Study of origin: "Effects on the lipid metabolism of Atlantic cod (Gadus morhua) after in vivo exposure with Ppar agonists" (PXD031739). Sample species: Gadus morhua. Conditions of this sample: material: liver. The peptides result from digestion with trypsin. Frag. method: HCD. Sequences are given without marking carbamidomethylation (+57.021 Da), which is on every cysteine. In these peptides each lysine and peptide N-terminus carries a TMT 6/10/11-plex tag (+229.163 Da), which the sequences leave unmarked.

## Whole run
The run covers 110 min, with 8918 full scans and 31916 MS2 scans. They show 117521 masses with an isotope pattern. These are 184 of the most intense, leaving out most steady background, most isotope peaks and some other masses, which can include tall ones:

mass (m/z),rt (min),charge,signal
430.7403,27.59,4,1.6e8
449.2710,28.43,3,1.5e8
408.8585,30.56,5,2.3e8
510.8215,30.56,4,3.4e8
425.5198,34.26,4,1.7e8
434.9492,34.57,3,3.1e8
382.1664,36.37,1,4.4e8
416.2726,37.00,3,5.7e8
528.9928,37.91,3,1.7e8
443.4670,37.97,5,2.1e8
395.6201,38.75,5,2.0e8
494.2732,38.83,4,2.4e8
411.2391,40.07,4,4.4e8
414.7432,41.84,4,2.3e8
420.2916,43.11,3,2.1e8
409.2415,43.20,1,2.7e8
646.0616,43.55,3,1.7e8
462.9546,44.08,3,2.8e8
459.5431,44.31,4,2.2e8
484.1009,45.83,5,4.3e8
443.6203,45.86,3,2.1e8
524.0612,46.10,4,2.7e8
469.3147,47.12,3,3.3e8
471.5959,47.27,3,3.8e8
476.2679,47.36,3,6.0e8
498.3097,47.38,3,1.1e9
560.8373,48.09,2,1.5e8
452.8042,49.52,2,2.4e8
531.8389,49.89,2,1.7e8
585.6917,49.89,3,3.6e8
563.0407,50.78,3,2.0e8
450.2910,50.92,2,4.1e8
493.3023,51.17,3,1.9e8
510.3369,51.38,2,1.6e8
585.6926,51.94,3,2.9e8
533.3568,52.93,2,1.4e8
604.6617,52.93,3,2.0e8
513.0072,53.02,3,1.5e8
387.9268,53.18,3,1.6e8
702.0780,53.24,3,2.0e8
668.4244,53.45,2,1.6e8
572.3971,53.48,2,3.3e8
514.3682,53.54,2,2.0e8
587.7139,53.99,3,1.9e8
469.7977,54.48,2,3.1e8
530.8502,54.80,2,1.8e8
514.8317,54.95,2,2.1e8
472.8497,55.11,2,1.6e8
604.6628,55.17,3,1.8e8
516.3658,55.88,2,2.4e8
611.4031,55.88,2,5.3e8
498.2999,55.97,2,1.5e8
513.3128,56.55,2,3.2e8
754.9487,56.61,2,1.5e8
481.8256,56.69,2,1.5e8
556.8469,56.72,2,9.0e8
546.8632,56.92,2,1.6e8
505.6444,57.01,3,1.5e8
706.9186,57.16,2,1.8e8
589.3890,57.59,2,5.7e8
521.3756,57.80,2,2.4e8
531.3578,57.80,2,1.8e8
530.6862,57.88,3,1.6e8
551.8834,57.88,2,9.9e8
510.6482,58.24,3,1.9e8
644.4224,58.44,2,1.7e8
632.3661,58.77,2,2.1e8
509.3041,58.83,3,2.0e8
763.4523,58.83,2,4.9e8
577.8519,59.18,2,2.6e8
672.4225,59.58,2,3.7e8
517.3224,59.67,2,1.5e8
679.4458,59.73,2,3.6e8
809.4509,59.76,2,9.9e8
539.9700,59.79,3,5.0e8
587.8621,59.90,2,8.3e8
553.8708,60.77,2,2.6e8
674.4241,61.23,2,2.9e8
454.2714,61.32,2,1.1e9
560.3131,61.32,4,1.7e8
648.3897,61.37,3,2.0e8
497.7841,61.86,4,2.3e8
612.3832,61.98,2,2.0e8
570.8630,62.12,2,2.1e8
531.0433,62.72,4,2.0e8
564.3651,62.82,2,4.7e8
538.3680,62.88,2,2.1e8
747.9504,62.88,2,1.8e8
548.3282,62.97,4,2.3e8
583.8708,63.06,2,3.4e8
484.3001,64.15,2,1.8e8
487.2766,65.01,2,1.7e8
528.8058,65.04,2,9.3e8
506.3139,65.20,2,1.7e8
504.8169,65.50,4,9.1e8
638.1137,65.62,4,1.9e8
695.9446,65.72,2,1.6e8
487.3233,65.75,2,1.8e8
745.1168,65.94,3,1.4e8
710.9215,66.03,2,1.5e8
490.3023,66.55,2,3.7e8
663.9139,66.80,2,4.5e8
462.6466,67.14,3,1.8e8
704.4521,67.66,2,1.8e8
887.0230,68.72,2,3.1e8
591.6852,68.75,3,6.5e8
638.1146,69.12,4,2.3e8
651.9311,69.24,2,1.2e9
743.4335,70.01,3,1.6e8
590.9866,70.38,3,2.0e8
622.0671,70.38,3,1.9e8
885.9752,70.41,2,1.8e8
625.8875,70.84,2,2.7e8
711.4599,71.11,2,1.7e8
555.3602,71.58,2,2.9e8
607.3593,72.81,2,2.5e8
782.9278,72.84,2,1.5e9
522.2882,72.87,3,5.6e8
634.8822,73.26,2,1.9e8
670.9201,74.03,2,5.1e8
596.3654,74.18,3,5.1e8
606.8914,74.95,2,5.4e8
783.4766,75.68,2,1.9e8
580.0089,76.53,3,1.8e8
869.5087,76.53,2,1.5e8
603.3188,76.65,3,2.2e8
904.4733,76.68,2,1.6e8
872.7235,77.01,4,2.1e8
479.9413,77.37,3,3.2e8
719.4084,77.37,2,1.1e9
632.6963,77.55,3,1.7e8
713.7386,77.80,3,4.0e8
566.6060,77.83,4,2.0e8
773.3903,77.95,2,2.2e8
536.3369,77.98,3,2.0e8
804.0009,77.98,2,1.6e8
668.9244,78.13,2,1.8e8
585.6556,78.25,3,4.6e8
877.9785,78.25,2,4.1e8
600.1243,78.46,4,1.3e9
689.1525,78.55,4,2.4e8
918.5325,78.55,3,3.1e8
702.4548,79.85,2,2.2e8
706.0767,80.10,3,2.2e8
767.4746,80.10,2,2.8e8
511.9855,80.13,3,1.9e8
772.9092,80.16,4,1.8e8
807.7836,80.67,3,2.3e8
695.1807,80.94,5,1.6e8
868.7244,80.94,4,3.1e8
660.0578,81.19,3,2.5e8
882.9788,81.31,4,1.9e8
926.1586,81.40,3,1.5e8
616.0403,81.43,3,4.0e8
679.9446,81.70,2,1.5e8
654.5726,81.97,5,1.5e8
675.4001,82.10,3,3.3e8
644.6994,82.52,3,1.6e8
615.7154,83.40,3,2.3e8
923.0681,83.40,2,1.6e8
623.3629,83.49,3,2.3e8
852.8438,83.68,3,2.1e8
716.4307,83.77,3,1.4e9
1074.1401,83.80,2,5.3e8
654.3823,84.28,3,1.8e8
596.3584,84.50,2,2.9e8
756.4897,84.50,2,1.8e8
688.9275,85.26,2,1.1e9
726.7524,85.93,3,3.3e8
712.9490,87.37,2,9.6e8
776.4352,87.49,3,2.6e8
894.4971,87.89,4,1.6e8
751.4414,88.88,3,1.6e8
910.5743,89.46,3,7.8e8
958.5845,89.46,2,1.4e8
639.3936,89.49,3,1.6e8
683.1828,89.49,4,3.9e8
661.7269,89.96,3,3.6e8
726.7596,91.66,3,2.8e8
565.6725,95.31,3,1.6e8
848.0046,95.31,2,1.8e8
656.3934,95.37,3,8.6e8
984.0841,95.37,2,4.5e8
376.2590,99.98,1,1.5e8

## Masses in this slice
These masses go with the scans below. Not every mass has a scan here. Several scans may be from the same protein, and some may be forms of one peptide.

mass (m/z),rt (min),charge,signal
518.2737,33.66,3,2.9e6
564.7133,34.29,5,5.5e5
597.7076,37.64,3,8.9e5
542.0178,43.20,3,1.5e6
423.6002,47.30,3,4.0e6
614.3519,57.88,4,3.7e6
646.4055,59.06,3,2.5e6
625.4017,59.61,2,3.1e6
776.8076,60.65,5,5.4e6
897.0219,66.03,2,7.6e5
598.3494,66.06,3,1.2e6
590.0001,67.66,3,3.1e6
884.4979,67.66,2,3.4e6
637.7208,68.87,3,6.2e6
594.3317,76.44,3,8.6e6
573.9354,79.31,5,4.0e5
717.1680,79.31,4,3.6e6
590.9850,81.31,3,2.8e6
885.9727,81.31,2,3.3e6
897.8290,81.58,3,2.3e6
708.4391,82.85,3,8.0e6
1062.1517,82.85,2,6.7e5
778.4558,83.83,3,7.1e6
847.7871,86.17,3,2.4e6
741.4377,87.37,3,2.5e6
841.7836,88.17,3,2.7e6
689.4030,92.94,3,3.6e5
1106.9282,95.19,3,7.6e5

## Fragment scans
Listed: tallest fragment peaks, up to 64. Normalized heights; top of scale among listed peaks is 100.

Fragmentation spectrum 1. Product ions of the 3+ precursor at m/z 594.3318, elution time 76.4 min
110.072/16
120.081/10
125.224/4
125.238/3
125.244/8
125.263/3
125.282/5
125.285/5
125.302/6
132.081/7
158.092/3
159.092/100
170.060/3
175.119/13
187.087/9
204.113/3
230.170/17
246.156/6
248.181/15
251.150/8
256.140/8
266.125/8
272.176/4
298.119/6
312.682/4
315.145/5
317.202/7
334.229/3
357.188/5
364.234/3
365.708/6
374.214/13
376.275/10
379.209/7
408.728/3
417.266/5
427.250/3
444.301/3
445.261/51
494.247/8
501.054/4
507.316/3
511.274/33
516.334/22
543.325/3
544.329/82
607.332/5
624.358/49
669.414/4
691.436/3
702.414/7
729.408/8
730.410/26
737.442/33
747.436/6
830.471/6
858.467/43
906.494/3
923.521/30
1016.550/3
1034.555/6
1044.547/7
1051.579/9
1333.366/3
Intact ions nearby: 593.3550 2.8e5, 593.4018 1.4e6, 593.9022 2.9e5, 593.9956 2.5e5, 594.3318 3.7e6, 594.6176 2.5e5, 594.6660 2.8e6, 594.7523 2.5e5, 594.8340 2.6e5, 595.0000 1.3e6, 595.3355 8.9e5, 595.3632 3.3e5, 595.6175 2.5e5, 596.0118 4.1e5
Leading candidate: SQVWQWILHQAR
ID confidence: 0.99
Peak labels: 175.119 = y1 +R, 246.156 = y2 +A, 374.214 = y3 +Q, 511.274 = y4 +H, 256.140 = y4 2+, 624.358 = y5 +L, 312.682 = y5 2+, 737.442 = y6 +I, 923.521 = y7 +W, 1051.579 = y8 +Q, 317.202 = b1 +S, 445.261 = b2 +Q, 544.329 = b3 +V, 730.410 = b4 +W, 858.467 = b5 +Q, 1044.547 = b6 +W, 158.092 = y1-NH3, 357.188 = y3-NH3, 494.247 = y4-NH3, 607.332 = y5-NH3, 906.494 = y7-NH3, 1034.555 = y8-NH3, 427.250 = b2-H2O, 417.266 = a2, 516.334 = a3, 702.414 = a4, 830.471 = a5, 1016.550 = a6, 251.150 = internal LH, 266.125 = internal HQ, 315.145 = internal WQ, 364.234 = internal ILH, 379.209 = internal LHQ, 110.072 = imm. H, 159.092 = imm. W, 230.170 = cleaved tag

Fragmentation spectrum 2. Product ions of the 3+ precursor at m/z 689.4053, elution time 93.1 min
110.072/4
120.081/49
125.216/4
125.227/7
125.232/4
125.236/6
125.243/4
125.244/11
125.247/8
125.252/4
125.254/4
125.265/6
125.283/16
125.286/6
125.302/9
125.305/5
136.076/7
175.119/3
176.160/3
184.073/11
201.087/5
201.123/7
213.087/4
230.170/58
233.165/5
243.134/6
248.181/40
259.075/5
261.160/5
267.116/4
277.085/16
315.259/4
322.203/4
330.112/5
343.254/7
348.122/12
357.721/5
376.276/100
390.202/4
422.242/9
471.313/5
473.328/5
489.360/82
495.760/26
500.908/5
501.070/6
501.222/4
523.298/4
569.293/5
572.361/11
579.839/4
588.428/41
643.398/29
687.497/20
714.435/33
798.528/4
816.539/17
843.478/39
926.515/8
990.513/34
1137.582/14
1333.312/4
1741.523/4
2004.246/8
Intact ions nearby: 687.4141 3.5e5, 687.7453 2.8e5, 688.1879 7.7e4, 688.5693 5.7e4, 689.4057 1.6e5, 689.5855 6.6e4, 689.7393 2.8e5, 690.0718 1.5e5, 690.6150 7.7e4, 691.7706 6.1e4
Leading candidate: LQTAAEM[Oxidation]FLEVVLK
ID confidence: 0.99
Peak labels: 376.276 = y1 +K, 489.360 = y2 +L, 588.428 = y3 +V, 687.497 = y4 +V, 816.539 = y5 +E, 343.254 = b1 +L, 471.313 = b2 +Q, 572.361 = b3 +T, 643.398 = b4 +A, 714.435 = b5 +A, 843.478 = b6 +E, 990.513 = b7 +M[Oxidation], 1137.582 = b8 +F, 798.528 = y5-H2O, 926.515 = b7-CH4SO, 315.259 = a1, 201.087 = internal AE, 233.165 = internal FL-CO, 243.134 = internal LE, 259.075 = internal EM[Oxidation]-H2O, 261.160 = internal FL, 277.085 = internal EM[Oxidation], 330.112 = internal AEM[Oxidation]-H2O, 348.122 = internal AEM[Oxidation], 390.202 = internal FLE, 120.081 = imm. F, 230.170 = cleaved tag

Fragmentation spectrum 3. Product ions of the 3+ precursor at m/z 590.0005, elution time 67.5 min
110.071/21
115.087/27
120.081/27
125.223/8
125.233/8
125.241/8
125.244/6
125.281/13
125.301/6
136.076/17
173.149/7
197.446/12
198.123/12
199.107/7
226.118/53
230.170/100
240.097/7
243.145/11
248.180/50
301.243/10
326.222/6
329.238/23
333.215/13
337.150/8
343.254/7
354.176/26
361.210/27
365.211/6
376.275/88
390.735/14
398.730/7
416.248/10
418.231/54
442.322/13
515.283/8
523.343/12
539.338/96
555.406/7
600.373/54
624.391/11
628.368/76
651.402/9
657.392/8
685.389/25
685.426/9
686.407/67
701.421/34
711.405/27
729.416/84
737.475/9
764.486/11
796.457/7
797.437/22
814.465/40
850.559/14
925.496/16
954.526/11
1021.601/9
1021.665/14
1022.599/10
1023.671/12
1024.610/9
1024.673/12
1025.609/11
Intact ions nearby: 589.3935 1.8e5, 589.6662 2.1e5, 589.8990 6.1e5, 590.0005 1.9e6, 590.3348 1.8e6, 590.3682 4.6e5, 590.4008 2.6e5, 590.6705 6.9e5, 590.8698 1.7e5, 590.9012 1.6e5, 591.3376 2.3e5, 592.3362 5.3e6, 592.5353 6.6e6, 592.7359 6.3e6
Leading candidate: MGPLTPQQFYK
ID confidence: 0.99
Peak labels: 376.275 = y1 +K, 539.338 = y2 +Y, 686.407 = y3 +F, 814.465 = y4 +Q, 361.210 = b1 +M, 418.231 = b2 +G, 515.283 = b3 +P, 628.368 = b4 +L, 729.416 = b5 +T, 954.526 = b7 +PQ, 796.457 = y4-H2O, 797.437 = y4-NH3, 925.496 = y5-NH3, 711.405 = b5-H2O, 333.215 = a1, 600.373 = a4, 701.421 = a5, 198.123 = internal PQ-CO, 199.107 = internal TP, 226.118 = internal PQ, 354.176 = internal PQQ, 120.081 = imm. F, 136.076 = imm. Y, 230.170 = cleaved tag

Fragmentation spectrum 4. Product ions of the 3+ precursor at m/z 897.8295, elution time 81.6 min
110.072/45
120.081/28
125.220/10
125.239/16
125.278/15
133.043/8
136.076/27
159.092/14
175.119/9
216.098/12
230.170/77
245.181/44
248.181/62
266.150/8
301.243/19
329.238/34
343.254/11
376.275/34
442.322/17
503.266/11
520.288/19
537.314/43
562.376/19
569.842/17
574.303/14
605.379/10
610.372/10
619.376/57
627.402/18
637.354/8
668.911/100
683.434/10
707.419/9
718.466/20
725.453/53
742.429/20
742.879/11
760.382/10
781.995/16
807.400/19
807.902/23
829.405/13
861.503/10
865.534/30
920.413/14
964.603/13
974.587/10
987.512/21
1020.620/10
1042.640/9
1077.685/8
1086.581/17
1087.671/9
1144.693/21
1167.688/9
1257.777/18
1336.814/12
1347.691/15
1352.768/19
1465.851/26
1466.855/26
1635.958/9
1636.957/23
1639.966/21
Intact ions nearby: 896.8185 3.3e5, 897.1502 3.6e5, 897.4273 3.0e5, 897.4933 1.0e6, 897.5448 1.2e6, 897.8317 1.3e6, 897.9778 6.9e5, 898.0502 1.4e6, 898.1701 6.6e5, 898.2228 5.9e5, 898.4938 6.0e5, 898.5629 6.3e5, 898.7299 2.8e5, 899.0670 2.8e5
Leading candidate: LGINDMNVFNHELVFGVSVK selected as M+1
ID confidence: 0.99
Peak labels: 376.275 = y1 +K, 562.376 = y3 +SV, 718.466 = y5 +GV, 865.534 = y6 +F, 964.603 = y7 +V, 1077.685 = y8 +L, 343.254 = b1 +L, 627.402 = b4 +GIN, 742.429 = b5 +D, 987.512 = b7 +MN, 1086.581 = b8 +V, 1347.691 = b10 +FN, 742.879 = b11 2+ +H, 807.400 = b12 2+ +E, 610.372 = b4-NH3, 110.072 = imm. H, 120.081 = imm. F, 230.170 = cleaved tag, 807.902 = b12 2+ M+1

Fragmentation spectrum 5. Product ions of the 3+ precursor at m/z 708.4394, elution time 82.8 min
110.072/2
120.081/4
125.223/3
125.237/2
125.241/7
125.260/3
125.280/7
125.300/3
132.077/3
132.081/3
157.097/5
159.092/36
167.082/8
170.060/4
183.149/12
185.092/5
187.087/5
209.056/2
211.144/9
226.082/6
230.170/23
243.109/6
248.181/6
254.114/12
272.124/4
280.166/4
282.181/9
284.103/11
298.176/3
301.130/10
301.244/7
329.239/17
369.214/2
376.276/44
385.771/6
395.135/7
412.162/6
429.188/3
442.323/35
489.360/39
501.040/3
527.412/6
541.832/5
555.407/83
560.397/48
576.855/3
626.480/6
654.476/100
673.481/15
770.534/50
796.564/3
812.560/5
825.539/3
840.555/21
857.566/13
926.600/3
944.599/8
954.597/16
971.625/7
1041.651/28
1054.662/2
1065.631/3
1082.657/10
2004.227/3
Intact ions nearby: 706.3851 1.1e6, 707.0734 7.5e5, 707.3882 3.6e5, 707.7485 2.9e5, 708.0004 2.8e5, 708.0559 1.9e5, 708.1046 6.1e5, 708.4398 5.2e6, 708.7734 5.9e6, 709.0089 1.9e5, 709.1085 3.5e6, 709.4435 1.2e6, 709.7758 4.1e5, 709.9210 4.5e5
Leading candidate: VLLVWNQPSSPLALK
ID confidence: 0.99
Peak labels: 376.276 = y1 +K, 489.360 = y2 +L, 560.397 = y3 +A, 673.481 = y4 +L, 770.534 = y5 +P, 385.771 = y5 2+, 857.566 = y6 +S, 944.599 = y7 +S, 1041.651 = y8 +P, 329.239 = b1 +V, 442.323 = b2 +L, 555.407 = b3 +L, 654.476 = b4 +V, 840.555 = b5 +W, 954.597 = b6 +N, 1082.657 = b7 +Q, 1065.631 = b7-NH3, 301.244 = a1, 527.412 = a3, 626.480 = a4, 812.560 = a5, 926.600 = a6, 1054.662 = a7, 157.097 = internal PS-CO, 167.082 = internal PS-H2O, 183.149 = internal PL-CO, 185.092 = internal PS, 211.144 = internal PL, 243.109 = internal NQ, 254.114 = internal PSS-H2O, 272.124 = internal PSS, 280.166 = internal SPL-H2O, 282.181 = internal PLA, 298.176 = internal SPL, 301.130 = internal WN, 369.214 = internal SPLA, 429.188 = internal WNQ, 159.092 = imm. W, 230.170 = cleaved tag

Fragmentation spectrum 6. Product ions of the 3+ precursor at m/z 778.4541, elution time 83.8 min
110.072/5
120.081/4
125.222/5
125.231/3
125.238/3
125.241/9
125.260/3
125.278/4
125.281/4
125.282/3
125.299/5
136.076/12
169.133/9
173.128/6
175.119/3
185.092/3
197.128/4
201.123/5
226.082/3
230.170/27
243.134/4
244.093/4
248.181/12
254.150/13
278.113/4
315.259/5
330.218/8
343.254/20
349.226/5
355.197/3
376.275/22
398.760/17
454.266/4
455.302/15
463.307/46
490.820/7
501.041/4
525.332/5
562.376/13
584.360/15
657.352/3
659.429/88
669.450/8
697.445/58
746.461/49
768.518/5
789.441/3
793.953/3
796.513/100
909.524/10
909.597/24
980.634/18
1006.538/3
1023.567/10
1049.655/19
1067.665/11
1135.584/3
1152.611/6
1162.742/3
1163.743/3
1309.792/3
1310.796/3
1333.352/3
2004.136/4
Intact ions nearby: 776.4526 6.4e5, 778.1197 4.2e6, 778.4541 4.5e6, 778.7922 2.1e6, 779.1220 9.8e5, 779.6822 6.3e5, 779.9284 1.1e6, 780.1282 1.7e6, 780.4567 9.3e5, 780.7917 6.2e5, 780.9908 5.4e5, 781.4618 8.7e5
Leading candidate: LPSGLVIASLENYSPVSK selected as M+1
ID confidence: 0.99
Peak labels: 376.275 = y1 +K, 463.307 = y2 +S, 562.376 = y3 +V, 659.429 = y4 +P, 330.218 = y4 2+, 746.461 = y5 +S, 909.524 = y6 +Y, 1023.567 = y7 +N, 1152.611 = y8 +E, 343.254 = b1 +L, 584.360 = b4 +PSG, 697.445 = b5 +L, 796.513 = b6 +V, 909.597 = b7 +I, 980.634 = b8 +A, 1067.665 = b9 +S, 1309.792 = b11 +LE, 1006.538 = y7-NH3, 1135.584 = y8-NH3, 1049.655 = b9-H2O, 1162.742 = b10-H2O, 315.259 = a1, 669.450 = a5, 768.518 = a6, 169.133 = internal PV-CO, 173.128 = internal SL-CO, 185.092 = internal PS, 197.128 = internal PV, 201.123 = internal SL, 226.082 = internal EN-H2O, 243.134 = internal LE, 244.093 = internal EN, 278.113 = internal NY, 355.197 = internal PSGL, 454.266 = internal PSGLV, 136.076 = imm. Y, 230.170 = cleaved tag, 1163.743 = b10-H2O M+1, 1310.796 = b11 M+1

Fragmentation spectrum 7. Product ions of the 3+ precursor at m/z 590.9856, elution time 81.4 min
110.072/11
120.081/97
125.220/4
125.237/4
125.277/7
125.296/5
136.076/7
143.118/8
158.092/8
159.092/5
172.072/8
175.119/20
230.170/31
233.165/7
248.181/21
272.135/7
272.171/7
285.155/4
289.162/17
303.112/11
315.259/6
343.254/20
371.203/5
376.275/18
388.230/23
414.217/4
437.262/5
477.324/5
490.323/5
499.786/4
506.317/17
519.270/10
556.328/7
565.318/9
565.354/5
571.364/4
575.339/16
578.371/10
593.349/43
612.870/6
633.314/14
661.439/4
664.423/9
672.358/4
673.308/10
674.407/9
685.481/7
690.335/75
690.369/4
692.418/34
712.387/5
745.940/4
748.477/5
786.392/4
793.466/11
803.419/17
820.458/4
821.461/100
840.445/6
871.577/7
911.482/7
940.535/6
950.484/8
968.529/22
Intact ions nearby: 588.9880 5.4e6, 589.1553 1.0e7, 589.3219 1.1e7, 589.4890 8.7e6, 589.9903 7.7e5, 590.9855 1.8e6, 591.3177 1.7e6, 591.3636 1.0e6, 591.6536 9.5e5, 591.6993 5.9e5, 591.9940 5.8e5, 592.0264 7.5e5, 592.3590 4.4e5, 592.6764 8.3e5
Leading candidate: LYSVEFLGNMVGGR
ID confidence: 0.99
Peak labels: 175.119 = y1 +R, 289.162 = y3 +GG, 388.230 = y4 +V, 519.270 = y5 +M, 633.314 = y6 +N, 690.335 = y7 +G, 803.419 = y8 +L, 950.484 = y9 +F, 343.254 = b1 +L, 506.317 = b2 +Y, 593.349 = b3 +S, 692.418 = b4 +V, 821.461 = b5 +E, 968.529 = b6 +F, 158.092 = y1-NH3, 272.135 = y3-NH3, 371.203 = y4-NH3, 673.308 = y7-NH3, 786.392 = y8-NH3, 575.339 = b3-H2O, 674.407 = b4-H2O, 315.259 = a1, 565.354 = a3, 664.423 = a4, 793.466 = a5, 940.535 = a6, 172.072 = internal GN, 285.155 = internal LGN, 303.112 = internal GNM, 120.081 = imm. F, 136.076 = imm. Y, 230.170 = cleaved tag

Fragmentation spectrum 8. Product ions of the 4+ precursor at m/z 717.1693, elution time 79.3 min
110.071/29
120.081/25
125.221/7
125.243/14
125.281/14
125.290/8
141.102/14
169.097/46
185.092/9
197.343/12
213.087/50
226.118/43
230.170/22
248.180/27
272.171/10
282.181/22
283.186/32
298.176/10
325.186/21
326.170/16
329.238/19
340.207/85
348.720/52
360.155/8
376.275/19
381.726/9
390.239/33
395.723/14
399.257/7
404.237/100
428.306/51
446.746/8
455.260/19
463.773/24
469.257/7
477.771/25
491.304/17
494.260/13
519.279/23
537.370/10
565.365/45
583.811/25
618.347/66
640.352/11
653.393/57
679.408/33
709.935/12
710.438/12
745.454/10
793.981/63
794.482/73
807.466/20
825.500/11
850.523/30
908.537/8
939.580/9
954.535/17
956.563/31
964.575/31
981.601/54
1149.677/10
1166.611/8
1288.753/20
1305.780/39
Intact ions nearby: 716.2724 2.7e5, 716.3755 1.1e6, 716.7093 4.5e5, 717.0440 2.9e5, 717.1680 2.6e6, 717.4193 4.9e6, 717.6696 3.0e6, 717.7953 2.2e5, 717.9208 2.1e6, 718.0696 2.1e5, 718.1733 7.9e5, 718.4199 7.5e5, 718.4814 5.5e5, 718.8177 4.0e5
Leading candidate: VVHNQFPDIPALPQVPVLMLRPR
ID confidence: 0.99
Peak labels: 272.171 = y2 +PR, 981.601 = y8, 491.304 = y8 2+, 1305.780 = y11 +PQV, 653.393 = y11 2+, 709.935 = y12 2+ +L, 745.454 = y13 2+ +A, 793.981 = y14 2+ +P, 850.523 = y15 2+ +I, 956.563 = y17 2+ +PD, 329.238 = b1 +V, 428.306 = b2 +V, 565.365 = b3 +H, 283.186 = b3 2+, 679.408 = b4 +N, 340.207 = b4 2+, 807.466 = b5 +Q, 404.237 = b5 2+, 954.535 = b6 +F, 477.771 = b6 2+, 1166.611 = b8 +PD, 583.811 = b8 2+, 640.352 = b9 2+ +I, 964.575 = y8-NH3, 1288.753 = y11-NH3, 395.723 = b5-NH3 2+, 469.257 = b6-NH3 2+, 537.370 = a3, 141.102 = internal PA-CO, 169.097 = internal PA, 185.092 = internal PD-CO, 213.087 = internal PD, 226.118 = internal PQ, 282.181 = internal IPA, 325.186 = internal PQV, 326.170 = internal PDI, 360.155 = internal FPD, 494.260 = internal PDIPA, 710.438 = internal PVLMLR, 110.071 = imm. H, 120.081 = imm. F, 230.170 = cleaved tag, 794.482 = y14 2+ M+1

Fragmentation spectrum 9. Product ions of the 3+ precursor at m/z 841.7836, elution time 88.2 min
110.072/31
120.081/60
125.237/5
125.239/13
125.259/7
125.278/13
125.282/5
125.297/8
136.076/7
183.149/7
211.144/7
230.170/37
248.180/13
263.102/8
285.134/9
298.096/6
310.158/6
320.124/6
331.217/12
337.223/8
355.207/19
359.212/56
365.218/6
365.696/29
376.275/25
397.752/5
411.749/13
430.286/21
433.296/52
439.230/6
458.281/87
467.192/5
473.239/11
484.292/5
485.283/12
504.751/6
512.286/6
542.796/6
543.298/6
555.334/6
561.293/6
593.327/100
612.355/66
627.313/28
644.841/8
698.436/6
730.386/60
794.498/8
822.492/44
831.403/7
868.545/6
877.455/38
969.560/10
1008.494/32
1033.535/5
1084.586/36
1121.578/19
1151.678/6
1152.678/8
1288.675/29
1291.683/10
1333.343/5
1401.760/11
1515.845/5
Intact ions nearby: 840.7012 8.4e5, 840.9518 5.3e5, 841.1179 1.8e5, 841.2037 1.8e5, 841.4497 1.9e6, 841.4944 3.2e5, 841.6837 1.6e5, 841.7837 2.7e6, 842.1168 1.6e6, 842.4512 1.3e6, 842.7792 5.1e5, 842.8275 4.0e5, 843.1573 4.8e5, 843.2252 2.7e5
Leading candidate: EVPGPLFDFGLLMFHCGK selected as M+1
ID confidence: 0.99
Peak labels: 376.275 = y1 +K, 433.296 = y2 +G, 593.327 = y3 +C, 730.386 = y4 +H, 365.696 = y4 2+, 877.455 = y5 +F, 439.230 = y5 2+, 1008.494 = y6 +M, 504.751 = y6 2+, 1121.578 = y7 +L, 561.293 = y7 2+, 1291.683 = y9 +GL, 359.212 = b1 +E, 458.281 = b2 +V, 555.334 = b3 +P, 612.355 = b4 +G, 822.492 = b6 +PL, 969.560 = b7 +F, 1084.586 = b8 +D, 1288.675 = b10 +FG, 1401.760 = b11 +L, 331.217 = a1, 430.286 = a2, 794.498 = a6, 183.149 = internal PL-CO, 211.144 = internal PL, 263.102 = internal FD, 285.134 = internal FH, 298.096 = internal HC, 320.124 = internal DFG, 365.218 = internal PGPL, 467.192 = internal FDFG, 473.239 = internal PLFD, 512.286 = internal PGPLF, 627.313 = internal PGPLFD, 110.072 = imm. H, 120.081 = imm. F, 230.170 = cleaved tag

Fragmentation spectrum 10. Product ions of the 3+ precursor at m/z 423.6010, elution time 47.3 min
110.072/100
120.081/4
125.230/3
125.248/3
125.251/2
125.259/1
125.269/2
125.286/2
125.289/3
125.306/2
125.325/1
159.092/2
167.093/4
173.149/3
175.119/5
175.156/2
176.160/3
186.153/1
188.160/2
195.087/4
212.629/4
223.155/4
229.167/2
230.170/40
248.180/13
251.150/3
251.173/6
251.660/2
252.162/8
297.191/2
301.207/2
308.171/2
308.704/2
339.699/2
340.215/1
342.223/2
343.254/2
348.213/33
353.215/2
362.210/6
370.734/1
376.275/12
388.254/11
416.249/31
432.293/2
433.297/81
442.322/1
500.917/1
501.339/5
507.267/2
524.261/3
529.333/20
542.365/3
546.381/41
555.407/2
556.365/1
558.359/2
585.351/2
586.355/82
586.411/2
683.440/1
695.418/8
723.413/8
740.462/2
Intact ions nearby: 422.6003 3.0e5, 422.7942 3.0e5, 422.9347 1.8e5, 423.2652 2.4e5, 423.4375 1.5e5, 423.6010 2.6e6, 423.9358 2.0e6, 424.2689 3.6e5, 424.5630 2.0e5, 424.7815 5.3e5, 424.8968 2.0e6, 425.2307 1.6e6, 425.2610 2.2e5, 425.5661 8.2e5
Leading candidate: WIGHLGK
ID confidence: 0.99
Peak labels: 376.275 = y1 +K, 433.297 = y2 +G, 546.381 = y3 +L, 683.440 = y4 +H, 342.223 = y4 2+, 740.462 = y5 +G, 370.734 = y5 2+, 416.249 = b1 +W, 529.333 = b2 +I, 586.355 = b3 +G, 723.413 = b4 +H, 362.210 = b4 2+, 388.254 = a1, 501.339 = a2, 558.359 = a3, 695.418 = a4, 167.093 = internal GH-CO, 195.087 = internal GH, 223.155 = internal HL-CO, 251.150 = internal HL, 308.171 = internal IGH, 110.072 = imm. H, 159.092 = imm. W, 230.170 = cleaved tag

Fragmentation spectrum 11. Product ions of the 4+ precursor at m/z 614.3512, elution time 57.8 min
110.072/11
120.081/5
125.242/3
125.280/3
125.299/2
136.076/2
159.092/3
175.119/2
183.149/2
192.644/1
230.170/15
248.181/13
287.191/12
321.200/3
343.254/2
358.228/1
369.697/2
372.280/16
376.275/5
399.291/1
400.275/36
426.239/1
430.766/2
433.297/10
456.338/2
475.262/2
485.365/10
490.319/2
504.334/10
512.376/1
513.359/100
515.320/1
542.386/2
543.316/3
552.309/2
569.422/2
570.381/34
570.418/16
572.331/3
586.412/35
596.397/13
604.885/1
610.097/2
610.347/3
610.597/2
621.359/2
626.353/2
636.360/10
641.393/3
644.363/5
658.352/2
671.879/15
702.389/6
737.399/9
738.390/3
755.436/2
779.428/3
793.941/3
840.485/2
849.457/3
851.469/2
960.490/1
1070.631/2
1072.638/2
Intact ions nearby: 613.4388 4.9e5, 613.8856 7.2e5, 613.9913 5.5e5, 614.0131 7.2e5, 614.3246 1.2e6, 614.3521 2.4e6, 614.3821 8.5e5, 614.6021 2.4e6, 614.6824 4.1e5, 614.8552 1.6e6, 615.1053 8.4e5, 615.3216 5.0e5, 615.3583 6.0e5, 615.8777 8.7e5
Leading candidate: KGESPWQAMLLNHAGK
ID confidence: 0.99
Peak labels: 376.275 = y1 +K, 433.297 = y2 +G, 504.334 = y3 +A, 641.393 = y4 +H, 321.200 = y4 2+, 755.436 = y5 +N, 430.766 = b4 2+, 572.331 = b6 2+ +PW, 636.360 = b7 2+ +Q, 671.879 = b8 2+ +A, 737.399 = b9 2+ +M, 793.941 = b10 2+ +L, 610.097 = prec-NH3 4+, 110.072 = imm. H, 159.092 = imm. W, 230.170 = cleaved tag, 610.347 = prec-NH3 4+ M+1, 610.597 = prec-NH3 4+ M+2

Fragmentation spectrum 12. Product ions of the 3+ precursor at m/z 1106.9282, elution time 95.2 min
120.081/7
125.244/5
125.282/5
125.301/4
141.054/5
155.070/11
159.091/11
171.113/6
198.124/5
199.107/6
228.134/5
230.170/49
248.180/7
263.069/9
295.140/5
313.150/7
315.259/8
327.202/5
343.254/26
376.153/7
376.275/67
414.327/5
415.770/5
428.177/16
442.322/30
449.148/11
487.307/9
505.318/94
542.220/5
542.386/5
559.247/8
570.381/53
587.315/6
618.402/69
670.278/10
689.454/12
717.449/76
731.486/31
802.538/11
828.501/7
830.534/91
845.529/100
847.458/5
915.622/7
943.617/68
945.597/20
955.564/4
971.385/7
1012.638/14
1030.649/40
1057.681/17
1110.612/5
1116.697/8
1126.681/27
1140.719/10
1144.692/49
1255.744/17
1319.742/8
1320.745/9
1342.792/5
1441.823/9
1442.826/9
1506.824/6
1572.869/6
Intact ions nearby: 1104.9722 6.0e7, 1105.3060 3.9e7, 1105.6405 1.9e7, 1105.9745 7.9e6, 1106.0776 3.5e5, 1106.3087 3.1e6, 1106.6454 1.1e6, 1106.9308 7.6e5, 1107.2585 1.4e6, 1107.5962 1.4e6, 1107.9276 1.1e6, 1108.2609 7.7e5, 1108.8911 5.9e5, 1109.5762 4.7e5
Leading candidate: LVQFLLSNPTNDGGQWDM[Oxidation]LVNLIEK
ID confidence: 0.99
Peak labels: 376.275 = y1 +K, 505.318 = y2 +E, 618.402 = y3 +I, 731.486 = y4 +L, 845.529 = y5 +N, 1057.681 = y7 +LV, 1319.742 = y9 +DM[Oxidation], 343.254 = b1 +L, 442.322 = b2 +V, 570.381 = b3 +Q, 717.449 = b4 +F, 830.534 = b5 +L, 943.617 = b6 +L, 1030.649 = b7 +S, 1144.692 = b8 +N, 1342.792 = b10 +PT, 487.307 = y2-H2O, 828.501 = y5-NH3, 1140.719 = y8-CH4SO, 1255.744 = y9-CH4SO, 1441.823 = y10-CH4SO, 1012.638 = b7-H2O, 1126.681 = b8-H2O, 315.259 = a1, 414.327 = a2, 542.386 = a3, 689.454 = a4, 802.538 = a5, 915.622 = a6, 1116.697 = a8, 171.113 = internal PT-CO, 199.107 = internal PT, 228.134 = internal VQ, 263.069 = internal DM[Oxidation], 295.140 = internal NPT-H2O, 313.150 = internal NPT, 327.202 = internal LVN, 376.153 = internal DM[Oxidation]L, 428.177 = internal PTND, 449.148 = internal WDM[Oxidation], 542.220 = internal PTNDGG, 120.081 = imm. F, 159.091 = imm. W, 230.170 = cleaved tag, 1320.745 = y9 M+1, 1442.826 = y10-CH4SO M+1

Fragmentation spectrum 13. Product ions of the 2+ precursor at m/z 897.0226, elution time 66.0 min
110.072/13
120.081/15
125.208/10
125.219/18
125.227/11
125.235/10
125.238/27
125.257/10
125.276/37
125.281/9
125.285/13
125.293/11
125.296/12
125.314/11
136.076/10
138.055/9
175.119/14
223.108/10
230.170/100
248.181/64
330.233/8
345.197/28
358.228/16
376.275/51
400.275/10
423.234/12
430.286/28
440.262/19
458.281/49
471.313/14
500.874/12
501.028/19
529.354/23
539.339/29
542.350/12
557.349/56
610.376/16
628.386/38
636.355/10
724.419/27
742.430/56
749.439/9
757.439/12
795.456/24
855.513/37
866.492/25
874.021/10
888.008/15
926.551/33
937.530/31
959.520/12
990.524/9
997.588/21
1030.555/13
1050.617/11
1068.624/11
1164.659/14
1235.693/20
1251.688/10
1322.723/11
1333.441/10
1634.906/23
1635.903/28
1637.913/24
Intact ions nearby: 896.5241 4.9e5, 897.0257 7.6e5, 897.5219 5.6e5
Leading candidate: GALATGGMAAPLLPPAR
ID confidence: 0.90
Peak labels: 175.119 = y1 +R, 440.262 = y4 +PPA, 1251.688 = y13, 1322.723 = y14 +A, 358.228 = b2 +GA, 471.313 = b3 +L, 542.350 = b4 +A, 757.439 = b7 +TGG, 959.520 = b9 +MA, 1030.555 = b10 +A, 423.234 = y4-NH3, 330.233 = a2, 888.008 = prec-H2O 2+, 230.170 = cleaved tag

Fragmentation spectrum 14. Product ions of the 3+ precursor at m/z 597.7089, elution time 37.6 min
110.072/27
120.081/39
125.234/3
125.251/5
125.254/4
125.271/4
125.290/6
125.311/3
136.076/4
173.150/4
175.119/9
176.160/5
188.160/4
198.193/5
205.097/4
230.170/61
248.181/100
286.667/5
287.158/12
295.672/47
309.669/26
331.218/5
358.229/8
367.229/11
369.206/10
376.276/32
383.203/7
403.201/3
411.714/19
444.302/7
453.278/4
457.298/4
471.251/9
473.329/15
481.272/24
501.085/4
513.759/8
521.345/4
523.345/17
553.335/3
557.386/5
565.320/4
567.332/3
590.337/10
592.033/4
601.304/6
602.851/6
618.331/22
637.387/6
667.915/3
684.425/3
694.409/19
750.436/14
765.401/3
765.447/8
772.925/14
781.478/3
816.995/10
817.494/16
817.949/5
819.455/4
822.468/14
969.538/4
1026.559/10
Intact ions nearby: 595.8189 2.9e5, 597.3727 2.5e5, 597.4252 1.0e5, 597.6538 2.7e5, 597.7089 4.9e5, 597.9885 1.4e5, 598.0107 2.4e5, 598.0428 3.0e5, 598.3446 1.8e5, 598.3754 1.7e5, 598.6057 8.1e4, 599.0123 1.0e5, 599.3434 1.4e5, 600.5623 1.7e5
Leading candidate: QVLNKPNYK
ID confidence: 0.90
Peak labels: 376.276 = y1 +K, 750.436 = y4 +PNY, 667.915 = y7 2+ +LNK, 358.229 = b1 +Q, 457.298 = b2 +V, 684.425 = b4 +LN, 521.345 = b5 2+ +K, 592.033 = prec-NH3 3+, 136.076 = imm. Y, 230.170 = cleaved tag

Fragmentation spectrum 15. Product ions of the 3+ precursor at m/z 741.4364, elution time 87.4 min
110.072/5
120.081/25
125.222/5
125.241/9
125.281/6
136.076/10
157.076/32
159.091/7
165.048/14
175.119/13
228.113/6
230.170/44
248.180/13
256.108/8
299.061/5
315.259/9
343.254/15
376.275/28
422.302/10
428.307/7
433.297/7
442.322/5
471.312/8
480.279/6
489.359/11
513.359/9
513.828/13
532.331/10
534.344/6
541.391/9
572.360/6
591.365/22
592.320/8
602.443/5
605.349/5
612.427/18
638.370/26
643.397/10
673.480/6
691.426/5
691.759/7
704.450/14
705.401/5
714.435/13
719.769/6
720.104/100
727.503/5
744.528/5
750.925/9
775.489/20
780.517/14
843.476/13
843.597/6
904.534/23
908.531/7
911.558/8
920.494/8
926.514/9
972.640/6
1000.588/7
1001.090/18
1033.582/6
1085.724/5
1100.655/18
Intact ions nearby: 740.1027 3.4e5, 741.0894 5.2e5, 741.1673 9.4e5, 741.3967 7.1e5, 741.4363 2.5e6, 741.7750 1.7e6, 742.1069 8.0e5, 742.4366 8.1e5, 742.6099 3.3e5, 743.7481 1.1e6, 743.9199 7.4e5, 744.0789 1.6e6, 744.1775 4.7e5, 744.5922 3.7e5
Compared with scan 2, this peptide measures about 156.09 Da heavier. The peaks in common include that scan's b1, b2, b3, b4, b5 and b6. Shifted by that mass: that scan's y3 to 744.528 (y4 here), y4 to 843.597 (y5 here), y5 to 972.640 (y6 here).
Leading candidate: LQTAAEM[Oxidation]FLEVVLKR
ID confidence: 0.99
Peak labels: 175.119 = y1 +R, 744.528 = y4 +VLK, 843.597 = y5 +V, 422.302 = y5 2+, 972.640 = y6 +E, 1085.724 = y7 +L, 343.254 = b1 +L, 471.312 = b2 +Q, 572.360 = b3 +T, 643.397 = b4 +A, 714.435 = b5 +A, 843.476 = b6 +E, 727.503 = y4-NH3, 926.514 = b7-CH4SO, 315.259 = a1, 720.104 = prec-CH4SO 3+, 120.081 = imm. F, 230.170 = cleaved tag

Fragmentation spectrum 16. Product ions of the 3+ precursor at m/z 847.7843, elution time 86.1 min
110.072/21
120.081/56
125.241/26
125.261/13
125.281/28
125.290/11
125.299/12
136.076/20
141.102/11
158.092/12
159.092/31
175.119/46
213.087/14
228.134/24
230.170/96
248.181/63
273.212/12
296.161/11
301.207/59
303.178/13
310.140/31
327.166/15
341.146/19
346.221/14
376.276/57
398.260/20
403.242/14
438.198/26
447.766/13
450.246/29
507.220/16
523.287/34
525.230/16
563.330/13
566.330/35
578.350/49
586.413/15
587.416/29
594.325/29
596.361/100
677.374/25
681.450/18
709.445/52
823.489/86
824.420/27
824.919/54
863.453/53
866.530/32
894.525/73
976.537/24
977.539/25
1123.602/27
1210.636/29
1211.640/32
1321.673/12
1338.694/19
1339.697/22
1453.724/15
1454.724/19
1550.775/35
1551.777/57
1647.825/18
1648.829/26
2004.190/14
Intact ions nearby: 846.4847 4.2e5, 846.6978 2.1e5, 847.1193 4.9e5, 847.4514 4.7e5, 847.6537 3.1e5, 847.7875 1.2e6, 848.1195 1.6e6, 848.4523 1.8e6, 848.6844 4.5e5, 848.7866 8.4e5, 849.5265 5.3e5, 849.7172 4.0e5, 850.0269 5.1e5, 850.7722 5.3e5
Leading candidate: APPTINAPPDQSFLWNIFQR
ID confidence: 0.99
Peak labels: 175.119 = y1 +R, 303.178 = y2 +Q, 450.246 = y3 +F, 563.330 = y4 +I, 677.374 = y5 +N, 863.453 = y6 +W, 976.537 = y7 +L, 1123.602 = y8 +F, 1210.636 = y9 +S, 1338.694 = y10 +Q, 1453.724 = y11 +D, 1550.775 = y12 +P, 1647.825 = y13 +P, 824.420 = y13 2+, 301.207 = b1 +A, 398.260 = b2 +P, 596.361 = b4 +PT, 709.445 = b5 +I, 823.489 = b6 +N, 894.525 = b7 +A, 158.092 = y1-NH3, 1321.673 = y10-NH3, 578.350 = b4-H2O, 273.212 = a1, 681.450 = a5, 866.530 = a7, 213.087 = internal PD, 228.134 = internal IN, 296.161 = internal PPT, 310.140 = internal PPD, 341.146 = internal PDQ, 438.198 = internal PPDQ, 523.287 = internal PPTIN, 525.230 = internal PPDQS, 594.325 = internal PPTINA, 120.081 = imm. F, 159.092 = imm. W, 230.170 = cleaved tag, 977.539 = y7 M+1, 1211.640 = y9 M+1, 1339.697 = y10 M+1, 1454.724 = y11 M+1, 1551.777 = y12 M+1, 1648.829 = y13 M+1

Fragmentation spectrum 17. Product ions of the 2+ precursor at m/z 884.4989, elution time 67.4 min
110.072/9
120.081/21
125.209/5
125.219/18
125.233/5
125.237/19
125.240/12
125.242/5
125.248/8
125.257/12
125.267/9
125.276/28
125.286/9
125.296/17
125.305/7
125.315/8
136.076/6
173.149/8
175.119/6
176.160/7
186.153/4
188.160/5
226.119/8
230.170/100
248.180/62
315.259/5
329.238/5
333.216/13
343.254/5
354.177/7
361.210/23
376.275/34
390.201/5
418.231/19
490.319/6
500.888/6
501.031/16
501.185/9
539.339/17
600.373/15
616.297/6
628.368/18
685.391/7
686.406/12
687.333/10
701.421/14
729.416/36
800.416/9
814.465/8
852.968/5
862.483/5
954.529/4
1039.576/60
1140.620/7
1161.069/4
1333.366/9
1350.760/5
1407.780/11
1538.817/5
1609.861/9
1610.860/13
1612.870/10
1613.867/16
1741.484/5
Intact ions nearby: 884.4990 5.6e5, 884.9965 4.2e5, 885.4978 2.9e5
The same neutral mass as scan 3, in a different charge state and at about the same time. Recurring here: that scan's b2, b4, b5, b7, y1, y2, y3 and y4.
Leading candidate: MGPLTPQQFYK
ID confidence: 0.99
Peak labels: 376.275 = y1 +K, 539.339 = y2 +Y, 686.406 = y3 +F, 814.465 = y4 +Q, 1039.576 = y6 +PQ, 1140.620 = y7 +T, 1350.760 = y9 +PL, 1407.780 = y10 +G, 361.210 = b1 +M, 418.231 = b2 +G, 628.368 = b4 +PL, 729.416 = b5 +T, 954.529 = b7 +PQ, 333.216 = a1, 600.373 = a4, 701.421 = a5, 354.177 = internal PQQ, 120.081 = imm. F, 136.076 = imm. Y, 230.170 = cleaved tag

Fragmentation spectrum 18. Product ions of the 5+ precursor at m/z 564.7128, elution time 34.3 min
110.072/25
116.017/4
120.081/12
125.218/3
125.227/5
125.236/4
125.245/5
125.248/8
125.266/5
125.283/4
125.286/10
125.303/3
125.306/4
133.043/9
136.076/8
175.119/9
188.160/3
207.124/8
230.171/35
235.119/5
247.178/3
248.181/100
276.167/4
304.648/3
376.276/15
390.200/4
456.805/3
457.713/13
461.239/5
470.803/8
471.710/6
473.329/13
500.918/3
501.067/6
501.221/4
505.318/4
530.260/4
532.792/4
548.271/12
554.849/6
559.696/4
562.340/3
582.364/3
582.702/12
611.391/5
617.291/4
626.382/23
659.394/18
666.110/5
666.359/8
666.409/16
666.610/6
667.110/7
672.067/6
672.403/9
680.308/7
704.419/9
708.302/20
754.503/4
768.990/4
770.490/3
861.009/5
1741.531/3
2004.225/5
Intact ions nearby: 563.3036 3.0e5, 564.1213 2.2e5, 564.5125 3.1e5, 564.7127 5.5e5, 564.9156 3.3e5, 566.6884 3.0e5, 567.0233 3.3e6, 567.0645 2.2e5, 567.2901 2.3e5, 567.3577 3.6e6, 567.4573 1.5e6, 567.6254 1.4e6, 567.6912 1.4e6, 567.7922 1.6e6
Leading candidate: CASCPHMGKPAFKPGEK selected as M+1
ID confidence: 0.99
Peak labels: 376.276 = y1 +K, 505.318 = y2 +E, 562.340 = y3 +G, 659.394 = y4 +P, 582.364 = y6 2+ +FK, 666.409 = y8 2+ +PA, 582.702 = y10 3+ +GK, 626.382 = y11 3+ +M, 672.067 = y12 3+ +H, 704.419 = y13 3+ +P, 390.200 = b1 +C, 461.239 = b2 +A, 548.271 = b3 +S, 708.302 = b4 +C, 471.710 = b6 2+ +PH, 530.260 = b3-H2O, 680.308 = a4, 110.072 = imm. H, 120.081 = imm. F, 133.043 = imm. C(cam), 230.171 = cleaved tag, 672.403 = y12 3+ M+1

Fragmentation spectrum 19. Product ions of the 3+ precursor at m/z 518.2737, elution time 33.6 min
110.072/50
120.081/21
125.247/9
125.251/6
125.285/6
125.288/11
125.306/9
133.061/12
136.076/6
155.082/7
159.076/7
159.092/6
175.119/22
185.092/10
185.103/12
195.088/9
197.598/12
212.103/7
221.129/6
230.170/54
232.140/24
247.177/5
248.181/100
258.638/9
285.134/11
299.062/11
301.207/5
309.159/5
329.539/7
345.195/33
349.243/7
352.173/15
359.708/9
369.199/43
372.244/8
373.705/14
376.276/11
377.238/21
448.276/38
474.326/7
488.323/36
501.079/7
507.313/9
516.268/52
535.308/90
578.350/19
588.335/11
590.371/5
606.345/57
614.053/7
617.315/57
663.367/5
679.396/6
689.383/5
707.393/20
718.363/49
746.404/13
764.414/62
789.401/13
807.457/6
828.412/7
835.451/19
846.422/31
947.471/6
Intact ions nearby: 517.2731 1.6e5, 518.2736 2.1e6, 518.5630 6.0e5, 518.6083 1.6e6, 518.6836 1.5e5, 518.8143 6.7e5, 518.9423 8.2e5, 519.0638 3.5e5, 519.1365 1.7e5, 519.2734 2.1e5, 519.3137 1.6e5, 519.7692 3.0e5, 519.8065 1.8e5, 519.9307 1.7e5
Leading candidate: FASATGATTFHGR
ID confidence: 0.99
Peak labels: 175.119 = y1 +R, 232.140 = y2 +G, 369.199 = y3 +H, 185.103 = y3 2+, 516.268 = y4 +F, 258.638 = y4 2+, 617.315 = y5 +T, 309.159 = y5 2+, 718.363 = y6 +T, 789.401 = y7 +A, 846.422 = y8 +G, 947.471 = y9 +T, 377.238 = b1 +F, 448.276 = b2 +A, 535.308 = b3 +S, 606.345 = b4 +A, 707.393 = b5 +T, 764.414 = b6 +G, 835.451 = b7 +A, 352.173 = y3-NH3, 828.412 = y8-H2O, 588.335 = b4-H2O, 689.383 = b5-H2O, 746.404 = b6-H2O, 349.243 = a1, 507.313 = a3, 578.350 = a4, 679.396 = a5, 807.457 = a7, 159.076 = internal AS, 195.088 = internal HG, 285.134 = internal FH, 110.072 = imm. H, 120.081 = imm. F, 230.170 = cleaved tag

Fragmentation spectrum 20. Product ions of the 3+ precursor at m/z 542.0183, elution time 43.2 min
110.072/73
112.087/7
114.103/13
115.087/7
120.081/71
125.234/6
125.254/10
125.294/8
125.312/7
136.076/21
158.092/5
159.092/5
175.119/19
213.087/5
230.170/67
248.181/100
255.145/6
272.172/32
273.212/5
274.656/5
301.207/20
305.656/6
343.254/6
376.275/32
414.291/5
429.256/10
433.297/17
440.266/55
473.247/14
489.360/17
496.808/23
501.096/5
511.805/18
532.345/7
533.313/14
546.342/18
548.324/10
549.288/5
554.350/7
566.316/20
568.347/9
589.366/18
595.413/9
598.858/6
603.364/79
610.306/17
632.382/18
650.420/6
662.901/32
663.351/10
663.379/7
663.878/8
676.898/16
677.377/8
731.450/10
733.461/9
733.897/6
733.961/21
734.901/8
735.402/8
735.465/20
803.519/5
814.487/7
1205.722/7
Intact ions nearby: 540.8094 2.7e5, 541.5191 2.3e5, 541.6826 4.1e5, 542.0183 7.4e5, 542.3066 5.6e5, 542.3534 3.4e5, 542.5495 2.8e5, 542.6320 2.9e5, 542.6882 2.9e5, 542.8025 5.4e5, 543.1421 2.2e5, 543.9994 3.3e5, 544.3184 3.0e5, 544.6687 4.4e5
Leading candidate: KYASNLLK
ID confidence: 0.90
Peak labels: 376.275 = y1 +K, 489.360 = y2 +L, 803.519 = y5 +SNL, 511.805 = b5 2+, 568.347 = b6 2+ +L, 733.461 = b2-NH3, 136.076 = imm. Y, 230.170 = cleaved tag

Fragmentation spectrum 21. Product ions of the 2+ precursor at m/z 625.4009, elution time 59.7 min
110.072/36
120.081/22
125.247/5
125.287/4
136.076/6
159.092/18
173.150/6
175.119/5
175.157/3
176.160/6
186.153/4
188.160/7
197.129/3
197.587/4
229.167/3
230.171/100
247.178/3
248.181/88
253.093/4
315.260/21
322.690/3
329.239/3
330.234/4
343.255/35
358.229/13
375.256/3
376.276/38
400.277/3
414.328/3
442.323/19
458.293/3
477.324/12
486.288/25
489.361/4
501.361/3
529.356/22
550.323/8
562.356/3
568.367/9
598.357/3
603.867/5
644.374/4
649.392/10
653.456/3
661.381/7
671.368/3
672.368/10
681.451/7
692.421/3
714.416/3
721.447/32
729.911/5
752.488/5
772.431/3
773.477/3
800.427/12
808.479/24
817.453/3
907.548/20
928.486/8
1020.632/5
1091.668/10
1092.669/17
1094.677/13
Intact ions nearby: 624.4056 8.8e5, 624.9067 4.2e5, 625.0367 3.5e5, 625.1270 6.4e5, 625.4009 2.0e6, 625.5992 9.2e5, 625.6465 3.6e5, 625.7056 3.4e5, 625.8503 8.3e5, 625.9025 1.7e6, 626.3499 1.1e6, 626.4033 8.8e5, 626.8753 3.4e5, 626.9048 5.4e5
Leading candidate: IVSPFTK
ID confidence: 0.95
Peak labels: 376.276 = y1 +K, 477.324 = y2 +T, 721.447 = y4 +PF, 808.479 = y5 +S, 907.548 = y6 +V, 343.255 = b1 +I, 442.323 = b2 +V, 529.356 = b3 +S, 773.477 = b5 +PF, 315.260 = a1, 414.328 = a2, 501.361 = a3, 120.081 = imm. F, 230.171 = cleaved tag

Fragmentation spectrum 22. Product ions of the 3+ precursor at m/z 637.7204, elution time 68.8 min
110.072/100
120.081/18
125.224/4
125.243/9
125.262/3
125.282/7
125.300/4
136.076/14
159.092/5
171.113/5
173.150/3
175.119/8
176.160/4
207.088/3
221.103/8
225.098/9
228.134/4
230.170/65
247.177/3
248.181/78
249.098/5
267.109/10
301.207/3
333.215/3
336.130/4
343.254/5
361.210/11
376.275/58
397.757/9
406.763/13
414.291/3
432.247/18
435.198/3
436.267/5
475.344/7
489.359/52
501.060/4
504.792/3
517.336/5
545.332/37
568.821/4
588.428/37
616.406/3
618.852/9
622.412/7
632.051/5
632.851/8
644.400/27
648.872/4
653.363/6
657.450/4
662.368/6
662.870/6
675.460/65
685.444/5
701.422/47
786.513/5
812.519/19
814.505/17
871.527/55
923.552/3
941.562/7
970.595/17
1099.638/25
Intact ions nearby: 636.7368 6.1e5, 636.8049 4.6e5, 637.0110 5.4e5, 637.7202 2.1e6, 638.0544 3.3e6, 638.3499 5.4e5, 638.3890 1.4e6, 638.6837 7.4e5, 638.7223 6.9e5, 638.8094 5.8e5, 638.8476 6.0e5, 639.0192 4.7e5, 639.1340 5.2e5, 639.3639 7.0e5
Leading candidate: MALVGLGVEHSVLK
ID confidence: 0.99
Peak labels: 376.275 = y1 +K, 489.359 = y2 +L, 588.428 = y3 +V, 675.460 = y4 +S, 812.519 = y5 +H, 406.763 = y5 2+, 941.562 = y6 +E, 361.210 = b1 +M, 432.247 = b2 +A, 545.332 = b3 +L, 644.400 = b4 +V, 701.422 = b5 +G, 814.505 = b6 +L, 871.527 = b7 +G, 970.595 = b8 +V, 1099.638 = b9 +E, 618.852 = b10 2+ +H, 662.368 = b11 2+ +S, 657.450 = y4-H2O, 397.757 = y5-H2O 2+, 923.552 = y6-H2O, 653.363 = b11-H2O 2+, 333.215 = a1, 517.336 = a3, 616.406 = a4, 786.513 = a6, 632.051 = prec-NH3 3+, 171.113 = internal GL, 207.088 = internal HS-H2O, 225.098 = internal HS, 228.134 = internal GLG, 249.098 = internal EH-H2O, 267.109 = internal EH, 110.072 = imm. H, 230.170 = cleaved tag, 662.870 = b11 2+ M+1

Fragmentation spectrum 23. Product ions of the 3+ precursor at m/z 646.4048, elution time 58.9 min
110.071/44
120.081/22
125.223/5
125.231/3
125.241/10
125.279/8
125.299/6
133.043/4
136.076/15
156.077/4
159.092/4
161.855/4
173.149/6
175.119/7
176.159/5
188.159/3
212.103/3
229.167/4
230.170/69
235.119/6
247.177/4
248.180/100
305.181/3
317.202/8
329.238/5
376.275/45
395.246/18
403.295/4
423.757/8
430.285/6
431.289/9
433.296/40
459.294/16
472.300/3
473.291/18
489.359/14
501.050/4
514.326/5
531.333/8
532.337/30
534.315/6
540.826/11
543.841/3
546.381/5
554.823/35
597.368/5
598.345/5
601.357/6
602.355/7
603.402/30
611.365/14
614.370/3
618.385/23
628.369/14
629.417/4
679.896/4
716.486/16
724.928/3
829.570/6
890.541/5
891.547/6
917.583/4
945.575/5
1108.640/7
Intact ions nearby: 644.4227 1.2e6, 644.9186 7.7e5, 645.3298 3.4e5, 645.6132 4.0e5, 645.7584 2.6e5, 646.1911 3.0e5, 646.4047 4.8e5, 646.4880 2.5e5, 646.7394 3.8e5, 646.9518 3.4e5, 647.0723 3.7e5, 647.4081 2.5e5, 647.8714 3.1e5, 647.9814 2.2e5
Leading candidate: KSDGVYIINLK
ID confidence: 0.99
Peak labels: 376.275 = y1 +K, 489.359 = y2 +L, 603.402 = y3 +N, 716.486 = y4 +I, 829.570 = y5 +I, 395.246 = b3 2+ +KSD, 423.757 = b4 2+ +G, 945.575 = b5 +V, 473.291 = b5 2+, 1108.640 = b6 +Y, 554.823 = b6 2+, 611.365 = b7 2+ +I, 724.928 = b9 2+ +IN, 602.355 = b7-H2O 2+, 917.583 = a5, 136.076 = imm. Y, 230.170 = cleaved tag

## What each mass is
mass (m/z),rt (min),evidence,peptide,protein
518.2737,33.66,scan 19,FASATGATTFHGR,RPSA
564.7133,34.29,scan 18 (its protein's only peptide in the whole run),CASCPHMGKPAFKPGEK selected as M+1,CIAPIN1 (rests on one peptide)
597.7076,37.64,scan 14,QVLNKPNYK,dvl2
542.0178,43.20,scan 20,KYASNLLK,dvl2
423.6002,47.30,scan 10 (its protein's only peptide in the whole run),WIGHLGK,rock1 (rests on one peptide)
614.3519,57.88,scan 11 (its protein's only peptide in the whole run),KGESPWQAMLLNHAGK,proca (rests on one peptide)
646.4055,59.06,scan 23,KSDGVYIINLK,RPSA
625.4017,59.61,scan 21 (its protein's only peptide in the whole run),IVSPFTK,rdh12l (rests on one peptide)
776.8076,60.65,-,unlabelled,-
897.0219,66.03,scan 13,GALATGGMAAPLLPPAR,ugl
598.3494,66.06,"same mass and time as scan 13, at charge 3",GALATGGMAAPLLPPAR,ugl
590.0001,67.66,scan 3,MGPLTPQQFYK,BLMH
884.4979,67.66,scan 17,MGPLTPQQFYK,BLMH
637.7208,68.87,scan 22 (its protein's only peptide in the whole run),MALVGLGVEHSVLK,uqcrc2b (rests on one peptide)
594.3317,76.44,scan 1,SQVWQWILHQAR,ugl
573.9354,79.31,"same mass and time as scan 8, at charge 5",VVHNQFPDIPALPQVPVLMLRPR,ugl
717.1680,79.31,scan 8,VVHNQFPDIPALPQVPVLMLRPR,ugl
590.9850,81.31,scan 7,LYSVEFLGNMVGGR,BLMH
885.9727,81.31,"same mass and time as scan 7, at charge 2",LYSVEFLGNMVGGR,BLMH
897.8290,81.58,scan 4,LGINDMNVFNHELVFGVSVK selected as M+1,BLMH
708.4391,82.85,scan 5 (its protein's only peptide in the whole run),VLLVWNQPSSPLALK,CIAPIN1 (rests on one peptide)
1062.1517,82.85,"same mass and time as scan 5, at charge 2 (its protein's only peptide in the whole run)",VLLVWNQPSSPLALK,CIAPIN1 (rests on one peptide)
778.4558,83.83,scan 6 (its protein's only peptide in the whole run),LPSGLVIASLENYSPVSK selected as M+1,uqcrc2b (rests on one peptide)
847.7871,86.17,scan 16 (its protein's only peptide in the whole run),APPTINAPPDQSFLWNIFQR,pdcd6 (rests on one peptide)
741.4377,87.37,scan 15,LQTAAEM[Oxidation]FLEVVLKR,ugl
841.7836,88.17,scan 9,EVPGPLFDFGLLMFHCGK selected as M+1,ugl
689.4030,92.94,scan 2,LQTAAEM[Oxidation]FLEVVLK,ugl
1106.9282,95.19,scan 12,LVQFLLSNPTNDGGQWDM[Oxidation]LVNLIEK,BLMH

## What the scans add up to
- Scans 1, 2, 8, 9, 13 and 15: 6 peptides of malate synthase (ugl, A0A8C5AK36). These scans cover residues 169-191, 206-223, 347-363, 480-491 and 530-544 of its 577 residues.
- Scans 3, 4, 7, 12 and 17: 4 peptides of Bleomycin hydrolase (BLMH, A0A8C5BWH2). These scans cover residues 135-159, 248-258, 286-299 and 339-358 of its 457 residues.
- Scans 5 and 18: 2 peptides of Anamorsin (CIAPIN1, A0A8C4Z1S7). These scans cover residues 11-25 and 284-300 of its 311 residues.
- Scans 6 and 22: 2 peptides of Cytochrome b-c1 complex subunit 2, mitochondrial (uqcrc2b, A0A8C4YZ95). These scans cover residues 41-58 and 216-229 of its 451 residues.
- Scans 14 and 20: 2 peptides of Dishevelled segment polarity protein 2 (dvl2, A0A8C5BV90). These scans cover residues 35-43 and 470-477 of its 778 residues.
- Scans 19 and 23: 2 peptides of Small ribosomal subunit protein uS2 (RPSA, A0A8C5BCF3). These scans cover residues 42-52 and 90-102 of its 307 residues.